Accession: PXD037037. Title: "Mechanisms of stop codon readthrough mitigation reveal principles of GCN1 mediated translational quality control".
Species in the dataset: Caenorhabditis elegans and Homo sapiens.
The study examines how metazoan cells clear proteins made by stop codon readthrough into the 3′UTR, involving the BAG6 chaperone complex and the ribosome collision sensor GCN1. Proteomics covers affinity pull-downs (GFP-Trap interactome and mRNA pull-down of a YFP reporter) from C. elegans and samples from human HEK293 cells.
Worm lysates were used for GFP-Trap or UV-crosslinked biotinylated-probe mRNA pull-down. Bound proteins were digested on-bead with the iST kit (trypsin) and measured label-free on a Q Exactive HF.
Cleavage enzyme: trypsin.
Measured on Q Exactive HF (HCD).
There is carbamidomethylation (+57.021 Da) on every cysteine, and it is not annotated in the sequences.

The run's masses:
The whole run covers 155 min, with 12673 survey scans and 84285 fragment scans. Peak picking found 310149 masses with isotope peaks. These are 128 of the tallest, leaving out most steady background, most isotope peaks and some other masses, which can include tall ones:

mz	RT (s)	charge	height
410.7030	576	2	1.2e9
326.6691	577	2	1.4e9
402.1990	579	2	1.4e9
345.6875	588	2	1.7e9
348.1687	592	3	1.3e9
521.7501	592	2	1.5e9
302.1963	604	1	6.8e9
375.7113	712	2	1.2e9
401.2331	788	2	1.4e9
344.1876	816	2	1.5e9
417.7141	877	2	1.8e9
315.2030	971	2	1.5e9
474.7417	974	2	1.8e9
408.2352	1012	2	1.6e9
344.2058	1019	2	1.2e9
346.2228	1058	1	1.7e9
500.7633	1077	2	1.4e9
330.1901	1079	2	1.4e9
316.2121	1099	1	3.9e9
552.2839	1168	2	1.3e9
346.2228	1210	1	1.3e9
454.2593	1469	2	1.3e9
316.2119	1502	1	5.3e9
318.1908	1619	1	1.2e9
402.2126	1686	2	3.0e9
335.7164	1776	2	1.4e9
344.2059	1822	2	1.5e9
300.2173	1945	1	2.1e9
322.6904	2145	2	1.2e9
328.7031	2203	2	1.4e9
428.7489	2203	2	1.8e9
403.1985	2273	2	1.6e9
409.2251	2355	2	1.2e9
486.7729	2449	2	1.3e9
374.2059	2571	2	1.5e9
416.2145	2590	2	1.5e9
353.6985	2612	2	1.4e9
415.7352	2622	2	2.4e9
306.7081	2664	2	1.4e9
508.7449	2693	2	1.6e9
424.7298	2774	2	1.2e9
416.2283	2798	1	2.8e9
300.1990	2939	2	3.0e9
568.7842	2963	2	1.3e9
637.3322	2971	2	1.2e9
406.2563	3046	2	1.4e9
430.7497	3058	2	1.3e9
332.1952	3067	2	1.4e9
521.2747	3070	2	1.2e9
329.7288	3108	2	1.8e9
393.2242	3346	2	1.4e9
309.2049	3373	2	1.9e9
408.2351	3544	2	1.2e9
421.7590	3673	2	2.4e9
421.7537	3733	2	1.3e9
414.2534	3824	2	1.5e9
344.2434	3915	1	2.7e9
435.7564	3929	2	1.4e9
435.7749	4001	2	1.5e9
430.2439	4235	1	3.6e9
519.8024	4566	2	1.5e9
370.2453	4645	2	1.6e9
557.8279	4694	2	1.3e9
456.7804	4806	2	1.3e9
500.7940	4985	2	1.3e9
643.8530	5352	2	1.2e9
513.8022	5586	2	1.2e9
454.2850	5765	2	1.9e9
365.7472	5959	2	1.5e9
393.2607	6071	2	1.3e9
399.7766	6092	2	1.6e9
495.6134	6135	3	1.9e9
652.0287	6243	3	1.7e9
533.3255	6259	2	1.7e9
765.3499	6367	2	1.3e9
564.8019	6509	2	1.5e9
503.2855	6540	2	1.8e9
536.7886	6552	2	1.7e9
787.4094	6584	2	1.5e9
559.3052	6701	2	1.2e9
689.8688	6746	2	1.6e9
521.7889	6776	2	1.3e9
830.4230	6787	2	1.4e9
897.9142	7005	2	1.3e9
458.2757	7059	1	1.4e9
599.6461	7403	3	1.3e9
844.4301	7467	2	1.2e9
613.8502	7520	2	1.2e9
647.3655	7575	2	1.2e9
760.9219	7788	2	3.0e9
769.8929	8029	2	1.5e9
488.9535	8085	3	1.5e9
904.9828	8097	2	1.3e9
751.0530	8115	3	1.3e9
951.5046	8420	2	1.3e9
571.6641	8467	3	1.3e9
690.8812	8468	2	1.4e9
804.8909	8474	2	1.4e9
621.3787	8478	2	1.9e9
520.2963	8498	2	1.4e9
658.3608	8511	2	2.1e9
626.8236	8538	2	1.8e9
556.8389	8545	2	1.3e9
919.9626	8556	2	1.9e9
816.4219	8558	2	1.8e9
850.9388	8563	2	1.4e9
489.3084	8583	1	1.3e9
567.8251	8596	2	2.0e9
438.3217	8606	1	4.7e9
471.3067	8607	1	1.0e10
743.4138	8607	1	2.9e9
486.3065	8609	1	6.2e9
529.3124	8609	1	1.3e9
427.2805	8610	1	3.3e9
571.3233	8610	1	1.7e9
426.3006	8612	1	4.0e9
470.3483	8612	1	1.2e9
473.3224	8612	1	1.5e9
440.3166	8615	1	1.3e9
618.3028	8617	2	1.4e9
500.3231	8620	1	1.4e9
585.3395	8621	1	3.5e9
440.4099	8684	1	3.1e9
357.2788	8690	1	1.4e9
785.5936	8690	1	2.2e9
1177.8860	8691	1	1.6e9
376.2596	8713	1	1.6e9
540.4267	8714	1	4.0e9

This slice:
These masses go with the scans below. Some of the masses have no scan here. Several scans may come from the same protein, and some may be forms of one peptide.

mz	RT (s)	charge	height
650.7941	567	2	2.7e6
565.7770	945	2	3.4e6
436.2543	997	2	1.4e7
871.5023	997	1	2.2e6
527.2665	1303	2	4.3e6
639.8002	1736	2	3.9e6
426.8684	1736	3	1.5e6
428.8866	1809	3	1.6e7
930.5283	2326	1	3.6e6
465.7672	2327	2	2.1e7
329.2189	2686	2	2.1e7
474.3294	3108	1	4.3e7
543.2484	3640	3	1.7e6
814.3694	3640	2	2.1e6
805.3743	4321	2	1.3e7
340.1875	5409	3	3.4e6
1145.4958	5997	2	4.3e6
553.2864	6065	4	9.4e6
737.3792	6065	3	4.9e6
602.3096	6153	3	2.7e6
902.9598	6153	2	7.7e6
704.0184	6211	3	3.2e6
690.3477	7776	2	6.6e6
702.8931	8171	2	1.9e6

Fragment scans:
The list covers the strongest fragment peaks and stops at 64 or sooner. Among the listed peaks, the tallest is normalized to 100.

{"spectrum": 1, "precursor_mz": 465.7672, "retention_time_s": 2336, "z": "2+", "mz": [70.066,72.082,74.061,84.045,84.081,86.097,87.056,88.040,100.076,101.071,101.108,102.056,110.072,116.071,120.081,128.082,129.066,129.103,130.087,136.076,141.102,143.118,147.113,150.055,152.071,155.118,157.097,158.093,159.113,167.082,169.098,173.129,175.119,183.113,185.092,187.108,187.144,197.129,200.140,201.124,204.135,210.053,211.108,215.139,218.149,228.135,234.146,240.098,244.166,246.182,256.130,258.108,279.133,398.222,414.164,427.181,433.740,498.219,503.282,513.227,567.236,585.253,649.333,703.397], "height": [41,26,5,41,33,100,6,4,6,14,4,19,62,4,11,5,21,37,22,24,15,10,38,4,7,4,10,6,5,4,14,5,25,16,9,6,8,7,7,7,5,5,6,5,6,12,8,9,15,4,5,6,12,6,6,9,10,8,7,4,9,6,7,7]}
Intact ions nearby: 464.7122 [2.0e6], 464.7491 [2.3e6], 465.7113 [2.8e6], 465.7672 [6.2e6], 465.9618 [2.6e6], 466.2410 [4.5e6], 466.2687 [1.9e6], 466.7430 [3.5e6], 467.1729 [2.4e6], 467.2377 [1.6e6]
Candidate peptides:
1. LNSIEQVK (85%)
2. QVVTENLK (10%)
More than one peptide fits the precursor and some of the fragments.
Protein: Long-chain-fatty-acid--CoA ligase (acs-5, Q9XWD1)
Peak assignments, assuming the first:
L/I immonium	86.097
E-H2O immonium	84.045
y1	147.113
y1-H2O	129.103
K-NH3 immonium	84.081
V immonium	72.082
y1-NH3	130.087
E immonium	102.056
Q immonium	101.071
b2	228.135
a2	200.140
y4	503.282
y6	703.397
N immonium	87.056
b2-NH3	211.108
y2	246.182
K immonium	101.108

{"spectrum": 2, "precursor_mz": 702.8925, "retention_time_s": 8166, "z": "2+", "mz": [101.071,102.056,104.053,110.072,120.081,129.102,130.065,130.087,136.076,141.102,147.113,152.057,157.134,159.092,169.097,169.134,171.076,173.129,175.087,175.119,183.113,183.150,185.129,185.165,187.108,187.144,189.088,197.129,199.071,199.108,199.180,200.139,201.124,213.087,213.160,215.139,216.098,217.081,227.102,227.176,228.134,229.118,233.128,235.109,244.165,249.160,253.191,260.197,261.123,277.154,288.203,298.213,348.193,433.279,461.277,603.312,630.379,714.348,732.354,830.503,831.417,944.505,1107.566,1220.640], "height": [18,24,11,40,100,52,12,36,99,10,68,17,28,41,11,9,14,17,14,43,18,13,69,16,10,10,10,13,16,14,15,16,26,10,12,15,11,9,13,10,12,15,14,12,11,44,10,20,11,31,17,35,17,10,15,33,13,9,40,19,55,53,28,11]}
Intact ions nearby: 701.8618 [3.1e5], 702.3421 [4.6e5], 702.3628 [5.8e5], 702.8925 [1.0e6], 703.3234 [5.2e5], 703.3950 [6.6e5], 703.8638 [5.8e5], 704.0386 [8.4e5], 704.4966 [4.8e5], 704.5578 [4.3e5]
Candidate peptides:
1. LALYLVEGEELR (99%)
Protein: N-alpha-acetyltransferase 16, NatA auxiliary subunit (hpo-29, Q8WTL6)
Peak assignments:
Y immonium	136.076
b2	185.129
y7	831.417
y8	944.505
y1	175.119
y6	732.354
b3	298.213
y5	603.312
y9	1107.566
a2	157.134
E immonium	102.056
y2	288.203
int(ALY)	348.193
b4	461.277
a4	433.279
y6-H2O	714.348

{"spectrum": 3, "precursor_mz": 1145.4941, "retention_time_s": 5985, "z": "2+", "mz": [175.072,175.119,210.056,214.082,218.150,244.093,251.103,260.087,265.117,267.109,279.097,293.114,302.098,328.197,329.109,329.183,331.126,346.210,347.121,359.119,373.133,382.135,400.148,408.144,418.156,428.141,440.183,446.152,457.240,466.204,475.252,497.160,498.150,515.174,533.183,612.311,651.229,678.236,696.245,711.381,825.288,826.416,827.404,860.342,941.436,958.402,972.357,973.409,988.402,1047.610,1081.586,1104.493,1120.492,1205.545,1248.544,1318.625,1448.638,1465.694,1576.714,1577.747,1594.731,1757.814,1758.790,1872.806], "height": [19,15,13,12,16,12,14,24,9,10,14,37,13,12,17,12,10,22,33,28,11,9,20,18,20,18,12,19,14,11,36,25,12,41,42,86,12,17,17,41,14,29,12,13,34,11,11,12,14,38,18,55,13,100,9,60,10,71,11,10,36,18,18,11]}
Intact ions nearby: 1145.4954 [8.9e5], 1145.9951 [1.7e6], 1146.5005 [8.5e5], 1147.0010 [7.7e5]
Candidate peptides:
1. SSGDADYEFLTYDDVHEQAK (99%)
Protein: Long-chain-fatty-acid--CoA ligase (acs-5, Q9XWD1)
Peak assignments:
y10	1205.545
y5	612.311
y12	1465.694
y11	1318.625
y9	1104.493
b6	533.183
b6-H2O	515.174
y6	711.381
int(YE)	293.114
y4	475.252
y13	1594.731
y8	941.436
b4	347.121
y7	826.416
int(GDAD)	359.119
int(SGD)	260.087
y3	346.210
b5	418.156
b5-H2O	400.148
b2	175.072
y14	1757.814
int(DYE)	408.144
b4-H2O	329.109
b7	696.245
b7-H2O	678.236
y2	218.150
b8	825.288
int(DY)	279.097
int(DY-CO)	251.103
y4-H2O	457.240
int(DAD)	302.098
int(GDA)	244.093
b3-H2O	214.082
int(YEF)	440.183
y3-H2O	328.197
y3-NH3	329.183
y13-H2O	1576.714
b9	972.357
int(HEQA)	466.204
y15	1872.806
int(SGDA)	331.126
int(HE)	267.109
int(TY)	265.117

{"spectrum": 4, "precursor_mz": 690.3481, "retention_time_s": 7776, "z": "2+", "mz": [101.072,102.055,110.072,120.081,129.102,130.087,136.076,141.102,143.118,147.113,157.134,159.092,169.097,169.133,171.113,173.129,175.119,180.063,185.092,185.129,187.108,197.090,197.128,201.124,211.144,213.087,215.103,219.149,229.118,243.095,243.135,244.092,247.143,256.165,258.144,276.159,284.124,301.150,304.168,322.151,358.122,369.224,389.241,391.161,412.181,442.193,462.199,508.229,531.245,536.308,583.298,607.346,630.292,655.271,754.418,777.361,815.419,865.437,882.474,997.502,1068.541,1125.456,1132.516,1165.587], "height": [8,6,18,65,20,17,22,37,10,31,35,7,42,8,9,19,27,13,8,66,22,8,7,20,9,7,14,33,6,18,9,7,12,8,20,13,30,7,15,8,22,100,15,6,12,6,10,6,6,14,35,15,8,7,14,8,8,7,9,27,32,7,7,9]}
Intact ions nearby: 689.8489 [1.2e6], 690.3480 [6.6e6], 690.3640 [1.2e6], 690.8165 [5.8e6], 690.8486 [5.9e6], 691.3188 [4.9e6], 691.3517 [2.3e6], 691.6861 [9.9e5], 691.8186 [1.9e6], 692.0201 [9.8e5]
Candidate peptides:
1. VDPADQFAFLEK (99%)
Protein: Metallophos domain-containing protein (CELE_ZK856.5, Q23640)
Peak assignments:
F immonium	120.081
y10++	583.298
y9	1068.541
y1	147.113
int(DPA)	284.124
y8	997.502
a2	187.108
y2-H2O	258.144
y1-H2O	129.102
y1-NH3	130.087
y5	607.346
y3	389.241
b2	215.103
y4	536.308
y6	754.418
y2	276.159
int(PADQ)	412.181
int(ADQF)	462.199
y7	882.474
y10	1165.587
int(PADQFA)	630.292
Q immonium	101.072
b2-H2O	197.090
y7-NH3	865.437
int(DQF)	391.161
E immonium	102.055

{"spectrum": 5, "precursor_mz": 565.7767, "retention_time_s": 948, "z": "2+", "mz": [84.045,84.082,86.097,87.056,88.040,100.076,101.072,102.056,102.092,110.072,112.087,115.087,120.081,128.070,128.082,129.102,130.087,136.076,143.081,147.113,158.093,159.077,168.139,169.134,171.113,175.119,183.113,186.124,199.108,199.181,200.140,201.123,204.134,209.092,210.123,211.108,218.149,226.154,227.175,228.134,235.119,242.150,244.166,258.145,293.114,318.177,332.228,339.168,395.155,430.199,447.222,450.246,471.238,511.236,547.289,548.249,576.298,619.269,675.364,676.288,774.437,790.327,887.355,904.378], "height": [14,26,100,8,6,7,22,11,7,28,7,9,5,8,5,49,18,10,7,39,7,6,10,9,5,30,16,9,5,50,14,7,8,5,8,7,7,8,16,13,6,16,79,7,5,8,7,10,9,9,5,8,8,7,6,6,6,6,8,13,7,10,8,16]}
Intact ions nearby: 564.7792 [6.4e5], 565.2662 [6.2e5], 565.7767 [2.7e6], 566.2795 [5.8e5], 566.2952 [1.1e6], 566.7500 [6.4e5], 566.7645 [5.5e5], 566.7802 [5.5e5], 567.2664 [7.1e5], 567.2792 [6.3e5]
Candidate peptides:
1. ILNNGGDENGK (99%)
Protein: ER to Golgi transport-related protein (C24D10.4, O44134)
Peak assignments:
L/I immonium	86.097
a2	199.181
y1-H2O	129.102
y1	147.113
K-NH3 immonium	84.082
y1-NH3	130.087
b2	227.175
y9	904.378
E-H2O immonium	84.045
y7	676.288
E immonium	102.056
y8	790.327
y4-NH3	430.199
y2-H2O	186.124
y9-NH3	887.355
y3	318.177
N immonium	87.056
y2	204.134
D immonium	88.040
y6	619.269
y4	447.222

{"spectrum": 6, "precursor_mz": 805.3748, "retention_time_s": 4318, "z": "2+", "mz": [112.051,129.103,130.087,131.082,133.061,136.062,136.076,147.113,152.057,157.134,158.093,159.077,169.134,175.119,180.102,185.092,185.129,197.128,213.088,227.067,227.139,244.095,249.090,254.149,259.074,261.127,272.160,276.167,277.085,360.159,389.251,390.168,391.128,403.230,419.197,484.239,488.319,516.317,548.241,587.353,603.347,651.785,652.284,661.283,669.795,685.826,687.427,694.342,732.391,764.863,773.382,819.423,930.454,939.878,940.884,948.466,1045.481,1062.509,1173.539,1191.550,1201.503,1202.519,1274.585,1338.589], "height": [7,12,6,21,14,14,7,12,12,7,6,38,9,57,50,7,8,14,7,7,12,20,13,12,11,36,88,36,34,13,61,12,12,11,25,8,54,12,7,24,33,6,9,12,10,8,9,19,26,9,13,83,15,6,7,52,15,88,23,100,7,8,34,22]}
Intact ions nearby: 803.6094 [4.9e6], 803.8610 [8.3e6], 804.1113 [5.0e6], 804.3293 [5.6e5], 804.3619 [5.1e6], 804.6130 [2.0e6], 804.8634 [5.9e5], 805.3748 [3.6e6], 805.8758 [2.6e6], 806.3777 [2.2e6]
Candidate peptides:
1. SALM(ox)ENESEDVLTR (99%)
Protein: Long-chain-fatty-acid--CoA ligase (acs-5, Q9XWD1)
Peak assignments:
y10	1191.550
b3	272.160
y9	1062.509
y7	819.423
y3	389.251
y1	175.119
y4	488.319
y8	948.466
b2	159.077
y2	276.167
int(LM(ox))	261.127
int(M(ox)E)	277.085
y11-CH4SO	1274.585
y5	603.347
y6	732.391
b4	419.197
y10-H2O	1173.539
y11	1338.589
a2	131.082
int(EN)	244.095
y8-H2O	930.454
y9-NH3	1045.481
int(M(ox)E-CO)	249.090
int(LM(ox)E)	390.168
int(M(ox)EN)	391.128
y11-NH3++	661.283
b3-H2O	254.149
int(M(ox)E-H2O)	259.074
y11++	669.795
b5-CH4SO	484.239
int(AL)	185.129
b5	548.241
int(AL-CO)	157.134
y1-NH3	158.093

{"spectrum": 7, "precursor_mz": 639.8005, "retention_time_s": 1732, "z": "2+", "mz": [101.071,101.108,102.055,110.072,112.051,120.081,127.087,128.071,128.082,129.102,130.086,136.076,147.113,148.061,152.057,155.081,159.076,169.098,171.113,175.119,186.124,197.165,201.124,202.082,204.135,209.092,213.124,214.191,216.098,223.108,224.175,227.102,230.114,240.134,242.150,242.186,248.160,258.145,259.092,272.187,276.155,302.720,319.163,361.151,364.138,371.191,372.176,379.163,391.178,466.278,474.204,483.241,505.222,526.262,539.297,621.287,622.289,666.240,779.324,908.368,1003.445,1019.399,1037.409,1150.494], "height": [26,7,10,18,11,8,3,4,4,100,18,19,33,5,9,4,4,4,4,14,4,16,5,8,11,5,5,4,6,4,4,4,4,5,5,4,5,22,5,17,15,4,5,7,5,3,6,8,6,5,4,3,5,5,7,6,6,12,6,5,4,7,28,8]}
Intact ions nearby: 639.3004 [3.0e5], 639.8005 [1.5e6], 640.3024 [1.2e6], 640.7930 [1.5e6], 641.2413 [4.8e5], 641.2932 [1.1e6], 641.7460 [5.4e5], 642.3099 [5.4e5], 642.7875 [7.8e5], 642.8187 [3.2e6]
Candidate peptides:
1. KIEEICN(deam)DEK (98%)
Protein: Long-chain-fatty-acid--CoA ligase (acs-5, Q9XWD1)
Peak assignments:
y1-H2O	129.102
y1	147.113
y8	1037.409
y2-H2O	258.145
y1-NH3	130.086
y2	276.155
y5	666.240
E immonium	102.055
y9	1150.494
a1	101.108
y8-H2O	1019.399
y6	779.324
int(IEE)	372.176
y3	391.178
y7	908.368
b2	242.186
b8	1003.445
a2	214.191
b2-H2O	224.175
b4-NH3	483.241

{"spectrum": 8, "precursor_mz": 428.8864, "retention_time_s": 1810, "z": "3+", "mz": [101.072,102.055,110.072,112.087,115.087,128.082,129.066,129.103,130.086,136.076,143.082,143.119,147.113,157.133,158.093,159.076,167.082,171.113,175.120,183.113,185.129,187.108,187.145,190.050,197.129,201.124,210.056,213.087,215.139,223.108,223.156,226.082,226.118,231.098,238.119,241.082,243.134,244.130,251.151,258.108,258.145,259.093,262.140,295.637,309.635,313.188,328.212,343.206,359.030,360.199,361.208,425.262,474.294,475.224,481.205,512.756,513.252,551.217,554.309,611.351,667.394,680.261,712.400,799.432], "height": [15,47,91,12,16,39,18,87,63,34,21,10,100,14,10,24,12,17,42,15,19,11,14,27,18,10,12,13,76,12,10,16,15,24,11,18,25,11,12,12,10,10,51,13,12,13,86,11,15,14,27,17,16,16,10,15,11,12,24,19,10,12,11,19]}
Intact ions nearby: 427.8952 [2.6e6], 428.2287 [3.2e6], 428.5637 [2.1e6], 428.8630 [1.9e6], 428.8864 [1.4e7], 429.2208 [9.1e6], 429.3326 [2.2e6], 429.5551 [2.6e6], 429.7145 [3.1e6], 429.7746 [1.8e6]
Candidate peptides:
1. LEENSTHIVDK (99%)
Protein: N-alpha-acetyltransferase 16, NatA auxiliary subunit (hpo-29, Q8WTL6)
Peak assignments:
y1	147.113
H immonium	110.072
y1-H2O	129.103
a2	215.139
y1-NH3	130.086
y2	262.140
E immonium	102.055
y3	361.208
b2	243.134
y5	611.351
y7	799.432
y4	474.294
y9-H2O++	512.756
y9-NH3++	513.252
y2-H2O	244.130
y6	712.400

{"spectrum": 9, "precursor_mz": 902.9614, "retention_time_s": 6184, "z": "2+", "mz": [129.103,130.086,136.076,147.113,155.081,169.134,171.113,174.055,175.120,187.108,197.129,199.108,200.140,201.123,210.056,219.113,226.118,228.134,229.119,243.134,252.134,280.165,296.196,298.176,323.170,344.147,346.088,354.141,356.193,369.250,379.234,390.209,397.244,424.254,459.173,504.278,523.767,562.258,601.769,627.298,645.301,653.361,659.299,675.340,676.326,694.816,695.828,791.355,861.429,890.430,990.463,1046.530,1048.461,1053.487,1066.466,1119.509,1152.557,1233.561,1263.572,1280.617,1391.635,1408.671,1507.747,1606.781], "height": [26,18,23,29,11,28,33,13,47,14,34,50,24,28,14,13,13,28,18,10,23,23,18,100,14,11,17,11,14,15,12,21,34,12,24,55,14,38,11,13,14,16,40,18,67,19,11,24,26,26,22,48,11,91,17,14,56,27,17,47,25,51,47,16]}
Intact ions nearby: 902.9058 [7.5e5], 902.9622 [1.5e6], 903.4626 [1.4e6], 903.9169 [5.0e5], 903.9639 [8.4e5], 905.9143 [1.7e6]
Candidate peptides:
1. TPVVQQVYVDGDSLER (99%)
Protein: Long-chain-fatty-acid--CoA ligase (acs-5, Q9XWD1)
Peak assignments:
b3	298.176
y9	1053.487
y6	676.326
y10	1152.557
y4	504.278
y12	1408.671
b2	199.108
y13	1507.747
y11	1280.617
y1	175.120
y6-NH3	659.299
b4	397.244
int(PV)	197.129
a2	171.113
int(SL)	201.123
int(PV-CO)	169.134
int(VQ)	228.134
y8	890.430
y12-NH3	1391.635
y7	791.355
int(VQ-CO)	200.140
Y immonium	136.076
b3-H2O	280.165
int(PVV)	296.196
b6	653.361
a4	369.250
int(VQQ)	356.193
int(PVVQ)	424.254
b4-H2O	379.234
y12-H2O++	695.828
int(LE)	243.134

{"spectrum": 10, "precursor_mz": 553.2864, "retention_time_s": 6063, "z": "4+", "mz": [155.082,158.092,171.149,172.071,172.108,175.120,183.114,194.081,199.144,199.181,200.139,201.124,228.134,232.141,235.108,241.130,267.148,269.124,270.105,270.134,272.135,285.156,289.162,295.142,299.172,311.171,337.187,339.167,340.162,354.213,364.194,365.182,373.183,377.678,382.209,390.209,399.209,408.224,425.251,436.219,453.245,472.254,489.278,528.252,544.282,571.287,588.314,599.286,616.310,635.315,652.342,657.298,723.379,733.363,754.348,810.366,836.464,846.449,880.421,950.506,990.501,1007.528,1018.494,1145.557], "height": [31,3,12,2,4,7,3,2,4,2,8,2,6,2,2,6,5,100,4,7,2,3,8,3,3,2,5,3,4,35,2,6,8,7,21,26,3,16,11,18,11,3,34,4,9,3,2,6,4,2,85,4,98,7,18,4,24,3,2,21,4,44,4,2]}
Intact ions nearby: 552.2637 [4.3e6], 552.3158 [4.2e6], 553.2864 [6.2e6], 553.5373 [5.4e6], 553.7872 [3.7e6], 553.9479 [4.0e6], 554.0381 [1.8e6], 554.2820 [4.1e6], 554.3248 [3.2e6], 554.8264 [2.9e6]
Candidate peptides:
1. VVTTFGSHLSSLNLPEEHSR (90%)
Protein: Nucleoporin ndc-1 (npp-22, Q8I4N3)
Peak assignments:
y6	754.348
a2	171.149
y1	175.120
y6++	377.678
b2	199.144
y5	657.298
y4	528.252
y1-NH3	158.092
y3	399.209

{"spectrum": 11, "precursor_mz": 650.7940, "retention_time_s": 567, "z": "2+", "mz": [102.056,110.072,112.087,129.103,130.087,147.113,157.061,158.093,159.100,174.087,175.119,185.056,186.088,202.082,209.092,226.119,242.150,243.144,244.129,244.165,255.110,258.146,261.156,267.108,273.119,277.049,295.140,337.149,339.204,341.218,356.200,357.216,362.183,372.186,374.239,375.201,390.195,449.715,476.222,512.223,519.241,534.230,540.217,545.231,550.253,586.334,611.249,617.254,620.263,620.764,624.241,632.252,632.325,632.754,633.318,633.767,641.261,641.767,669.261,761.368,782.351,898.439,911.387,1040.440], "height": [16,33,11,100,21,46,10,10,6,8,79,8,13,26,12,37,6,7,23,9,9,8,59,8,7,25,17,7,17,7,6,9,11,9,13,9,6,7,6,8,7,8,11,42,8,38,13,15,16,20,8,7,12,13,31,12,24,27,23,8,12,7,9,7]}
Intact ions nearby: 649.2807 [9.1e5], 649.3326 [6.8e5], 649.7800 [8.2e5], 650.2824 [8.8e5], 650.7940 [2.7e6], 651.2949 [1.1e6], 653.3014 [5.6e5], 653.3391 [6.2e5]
Candidate peptides:
1. SNSNHEIEENK (99%)
Protein: Allophagy receptor allo-1 (allo-1, Q9U389)
Peak assignments:
y1-H2O	129.103
y2	261.156
y1	147.113
H immonium	110.072
b2	202.082
a6	641.261
y2-NH3	244.129
b6	669.261
y1-NH3	130.087
E immonium	102.056
y5	632.325
b7	782.351
b5	540.217
b8	911.387
y3-H2O	372.186
b2-NH3	185.056
a5	512.223
y9++	550.253
a2	174.087
y6	761.368
b9	1040.440
y4	519.241
y7++	449.715
y2-H2O	243.144
y3	390.195

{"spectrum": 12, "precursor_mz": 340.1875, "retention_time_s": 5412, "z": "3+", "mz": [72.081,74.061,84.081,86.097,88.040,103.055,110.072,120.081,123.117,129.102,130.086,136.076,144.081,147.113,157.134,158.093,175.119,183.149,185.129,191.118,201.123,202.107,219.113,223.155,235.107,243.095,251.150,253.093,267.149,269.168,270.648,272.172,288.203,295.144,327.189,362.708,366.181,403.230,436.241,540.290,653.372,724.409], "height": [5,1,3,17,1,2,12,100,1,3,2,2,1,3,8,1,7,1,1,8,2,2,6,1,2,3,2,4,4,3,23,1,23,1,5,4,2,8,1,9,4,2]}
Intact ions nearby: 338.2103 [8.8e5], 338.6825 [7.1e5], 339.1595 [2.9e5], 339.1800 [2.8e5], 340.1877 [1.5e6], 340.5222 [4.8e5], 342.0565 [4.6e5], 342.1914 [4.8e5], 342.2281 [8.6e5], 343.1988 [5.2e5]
Candidate peptides:
1. FFALHDLR (99%)
Protein: Nucleoporin ndc-1 (npp-22, Q8I4N3)
Peak assignments:
F immonium	120.081
y4++	270.648
y2	288.203
L/I immonium	86.097
H immonium	110.072
y4	540.290
y3	403.230
int(FA-CO)	191.118
int(AL-CO)	157.134
y1	175.119
int(FA)	219.113
y5++	327.189
y6++	362.708
int(HD)	253.093
y5	653.372
a2	267.149
b3	366.181
y6	724.409
int(LH)	251.150
D immonium	88.040
y1-NH3	158.093
y7++	436.241
int(AL)	185.129
int(LH-CO)	223.155
b2	295.144

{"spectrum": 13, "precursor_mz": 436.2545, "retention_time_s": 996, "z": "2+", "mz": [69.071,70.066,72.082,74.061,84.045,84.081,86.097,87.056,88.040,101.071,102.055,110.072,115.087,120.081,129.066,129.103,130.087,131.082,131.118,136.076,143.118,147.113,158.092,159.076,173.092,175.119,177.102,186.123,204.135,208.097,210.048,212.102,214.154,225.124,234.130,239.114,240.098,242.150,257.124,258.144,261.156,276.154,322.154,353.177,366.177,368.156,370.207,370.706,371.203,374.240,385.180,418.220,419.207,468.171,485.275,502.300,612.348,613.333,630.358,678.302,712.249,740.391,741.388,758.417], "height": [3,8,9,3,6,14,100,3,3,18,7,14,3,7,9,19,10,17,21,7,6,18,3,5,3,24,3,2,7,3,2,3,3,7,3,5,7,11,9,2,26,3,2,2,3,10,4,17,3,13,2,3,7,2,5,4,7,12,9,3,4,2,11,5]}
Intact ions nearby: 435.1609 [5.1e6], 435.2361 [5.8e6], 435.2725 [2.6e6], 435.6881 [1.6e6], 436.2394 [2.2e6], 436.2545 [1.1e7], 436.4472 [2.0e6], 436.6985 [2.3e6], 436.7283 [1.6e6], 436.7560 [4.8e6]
Candidate peptides:
1. IQQQIGGK (99%)
Protein: Long-chain-fatty-acid--CoA ligase (acs-5, Q9XWD1)
Peak assignments:
L/I immonium	86.097
y3	261.156
y1-H2O	129.103
Q immonium	101.071
y1	147.113
K-NH3 immonium	84.081
y4	374.240
y6-NH3	613.333
b2	242.150
y7-NH3	741.388
y1-NH3	130.087
int(QQ)	257.124
y6	630.358
y2	204.135
b2-NH3	225.124
Q-NH3 immonium	84.045
y7	758.417
y5-NH3	485.275
y5	502.300
b3	370.207
a2	214.154
y7-NH3++	371.203
y2-H2O	186.123

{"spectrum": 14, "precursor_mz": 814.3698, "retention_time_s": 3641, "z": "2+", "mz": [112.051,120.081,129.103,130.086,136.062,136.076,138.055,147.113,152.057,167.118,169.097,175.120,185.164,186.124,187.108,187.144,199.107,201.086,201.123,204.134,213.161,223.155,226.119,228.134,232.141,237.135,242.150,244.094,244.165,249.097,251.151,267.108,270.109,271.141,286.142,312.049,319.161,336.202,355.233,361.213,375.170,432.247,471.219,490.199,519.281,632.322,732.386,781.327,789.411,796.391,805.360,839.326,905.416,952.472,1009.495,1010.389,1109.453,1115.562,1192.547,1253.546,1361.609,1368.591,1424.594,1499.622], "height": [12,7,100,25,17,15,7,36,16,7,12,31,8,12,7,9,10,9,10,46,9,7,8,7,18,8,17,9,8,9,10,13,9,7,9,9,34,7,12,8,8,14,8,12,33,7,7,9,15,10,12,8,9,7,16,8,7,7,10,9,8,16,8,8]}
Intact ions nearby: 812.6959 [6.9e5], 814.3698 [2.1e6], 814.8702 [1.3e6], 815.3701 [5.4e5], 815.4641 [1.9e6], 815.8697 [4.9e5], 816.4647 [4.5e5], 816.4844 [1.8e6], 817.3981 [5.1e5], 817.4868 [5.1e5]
Candidate peptides:
1. KMDDEGYGNVSLDGK (99%)
Protein: N-alpha-acetyltransferase 16, NatA auxiliary subunit (hpo-29, Q8WTL6)
Peak assignments:
y1-H2O	129.103
y2	204.134
y1	147.113
y3	319.161
y5	519.281
y1-NH3	130.086
y13	1368.591
y10	1009.495
y8	789.411
Y immonium	136.076
y4	432.247
y2-H2O	186.124
b4	490.199
parent-H2O++	805.360
int(SL)	201.123
int(LDG)	286.142
y14	1499.622
b9	1010.389
b13	1424.594
b7	839.326
b3	375.170
b10	1109.453
y2-NH3	187.108
int(GNV)	271.141
y9	952.472
y7	732.386

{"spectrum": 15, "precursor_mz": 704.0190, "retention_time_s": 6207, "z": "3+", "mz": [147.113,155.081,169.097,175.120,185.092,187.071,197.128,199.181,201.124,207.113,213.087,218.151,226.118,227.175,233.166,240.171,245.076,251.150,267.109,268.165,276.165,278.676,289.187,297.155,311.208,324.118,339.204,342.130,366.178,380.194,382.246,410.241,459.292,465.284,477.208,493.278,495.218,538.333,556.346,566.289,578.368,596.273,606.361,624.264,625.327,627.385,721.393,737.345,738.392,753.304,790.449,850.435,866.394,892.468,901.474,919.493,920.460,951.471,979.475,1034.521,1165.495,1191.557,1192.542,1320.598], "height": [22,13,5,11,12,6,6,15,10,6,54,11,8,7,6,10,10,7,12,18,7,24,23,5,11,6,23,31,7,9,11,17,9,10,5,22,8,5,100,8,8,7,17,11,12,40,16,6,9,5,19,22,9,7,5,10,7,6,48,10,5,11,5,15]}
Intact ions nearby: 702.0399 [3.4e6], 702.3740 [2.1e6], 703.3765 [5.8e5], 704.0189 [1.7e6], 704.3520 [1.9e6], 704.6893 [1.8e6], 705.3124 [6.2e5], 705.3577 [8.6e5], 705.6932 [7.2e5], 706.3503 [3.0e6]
Candidate peptides:
1. LLEHIDEEPDEYAPGIAAK (99%)
Protein: Endoribonuclease dcr-1 (dcr-1, P34529)
Peak assignments:
y6	556.346
int(PD)	213.087
b8	979.475
y7	627.385
int(EPD)	342.130
y6++	278.676
int(APGI)	339.204
y3	289.187
b4	493.278
b7	850.435
y1	147.113
y8	790.449
int(PGI)	268.165
int(PGIAA)	410.241
b5	606.361
b6	721.393
a2	199.181
b11	1320.598
int(PG)	155.081
int(PD-CO)	185.092
int(EH)	267.109
y2	218.151
b10	1191.557
y2-NH3	201.124
y9	919.493
a4	465.284
int(DE)	245.076
y10	1034.521
y5	459.292
int(LEH)	380.194
int(EHID)	495.218
a5	578.368
int(APG)	226.118
y11++	566.289
b2	227.175
int(HI)	251.150
int(HID)	366.178
int(EPD-H2O)	324.118
y9-H2O	901.474
int(AP)	169.097

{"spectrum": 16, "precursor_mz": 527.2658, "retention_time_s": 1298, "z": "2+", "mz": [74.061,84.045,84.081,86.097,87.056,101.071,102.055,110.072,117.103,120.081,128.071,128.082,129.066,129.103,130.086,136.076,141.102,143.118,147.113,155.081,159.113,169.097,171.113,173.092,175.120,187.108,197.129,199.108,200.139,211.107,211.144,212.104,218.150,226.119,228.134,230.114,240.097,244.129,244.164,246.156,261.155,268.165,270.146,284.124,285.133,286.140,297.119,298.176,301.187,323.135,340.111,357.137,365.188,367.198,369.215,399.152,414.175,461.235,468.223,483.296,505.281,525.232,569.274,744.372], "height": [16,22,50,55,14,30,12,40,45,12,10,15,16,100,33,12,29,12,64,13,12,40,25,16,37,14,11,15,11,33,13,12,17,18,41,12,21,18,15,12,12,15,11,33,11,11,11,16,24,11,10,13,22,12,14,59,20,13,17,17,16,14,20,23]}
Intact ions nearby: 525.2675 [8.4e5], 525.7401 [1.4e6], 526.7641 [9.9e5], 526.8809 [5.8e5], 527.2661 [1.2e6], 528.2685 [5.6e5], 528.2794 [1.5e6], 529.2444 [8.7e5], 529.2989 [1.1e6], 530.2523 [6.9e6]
Candidate peptides:
1. VQQQGFM(ox)AK isolated at M+1 (99%)
Protein: Long-chain-fatty-acid--CoA ligase (acs-5, Q9XWD1)
Peak assignments:
y1-H2O	129.103
y1	147.113
K-NH3 immonium	84.081
b2	228.134
b2-NH3	211.107
y1-NH3	130.086
Q immonium	101.071
y3-CH4SO	301.187
Q-NH3 immonium	84.045
y3	365.188
y5	569.274
y2	218.150
y5-CH4SO	505.281
F immonium	120.081
a2	200.139

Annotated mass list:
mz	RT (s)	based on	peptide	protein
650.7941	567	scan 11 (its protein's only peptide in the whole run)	SNSNHEIEENK	allo-1 (rests on one peptide)
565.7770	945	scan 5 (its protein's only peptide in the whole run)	ILNNGGDENGK	C24D10.4 (rests on one peptide)
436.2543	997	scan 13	IQQQIGGK	acs-5
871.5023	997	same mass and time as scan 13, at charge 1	IQQQIGGK	acs-5
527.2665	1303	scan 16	VQQQGFM(ox)AK isolated at M+1	acs-5
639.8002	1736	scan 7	KIEEICN(deam)DEK	acs-5
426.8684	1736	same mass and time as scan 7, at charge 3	KIEEICN(deam)DEK	acs-5
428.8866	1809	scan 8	LEENSTHIVDK	hpo-29
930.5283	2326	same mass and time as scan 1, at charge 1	LNSIEQVK	acs-5
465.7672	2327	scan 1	LNSIEQVK	acs-5
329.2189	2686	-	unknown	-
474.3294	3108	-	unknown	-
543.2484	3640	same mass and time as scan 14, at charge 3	KMDDEGYGNVSLDGK	hpo-29
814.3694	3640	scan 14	KMDDEGYGNVSLDGK	hpo-29
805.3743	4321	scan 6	SALM(ox)ENESEDVLTR	acs-5
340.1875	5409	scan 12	FFALHDLR	npp-22
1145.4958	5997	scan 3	SSGDADYEFLTYDDVHEQAK	acs-5
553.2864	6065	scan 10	VVTTFGSHLSSLNLPEEHSR	npp-22
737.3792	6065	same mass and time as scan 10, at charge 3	VVTTFGSHLSSLNLPEEHSR	npp-22
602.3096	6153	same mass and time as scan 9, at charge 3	TPVVQQVYVDGDSLER	acs-5
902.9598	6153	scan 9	TPVVQQVYVDGDSLER	acs-5
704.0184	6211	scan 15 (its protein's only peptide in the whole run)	LLEHIDEEPDEYAPGIAAK	dcr-1 (rests on one peptide)
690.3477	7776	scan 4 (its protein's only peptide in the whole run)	VDPADQFAFLEK	Metallophos domain-containing protein (Q23640) (rests on one peptide)
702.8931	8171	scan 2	LALYLVEGEELR	hpo-29

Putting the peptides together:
- Scans 1, 3, 6, 7, 9, 13 and 16: 7 peptides of Long-chain-fatty-acid--CoA ligase (acs-5, Q9XWD1). These scans cover residues 54-67, 96-115, 366-374, 407-414, 567-582, 608-617 and 635-642 of its 687 residues.
- Scans 2, 8 and 14: 3 peptides of N-alpha-acetyltransferase 16, NatA auxiliary subunit (hpo-29, Q8WTL6). These scans cover residues 218-228, 302-313 and 358-372 of its 852 residues.
- Scans 10 and 12: 2 peptides of Nucleoporin ndc-1 (npp-22, Q8I4N3). These scans cover residues 344-351 and 558-577 of its 588 residues.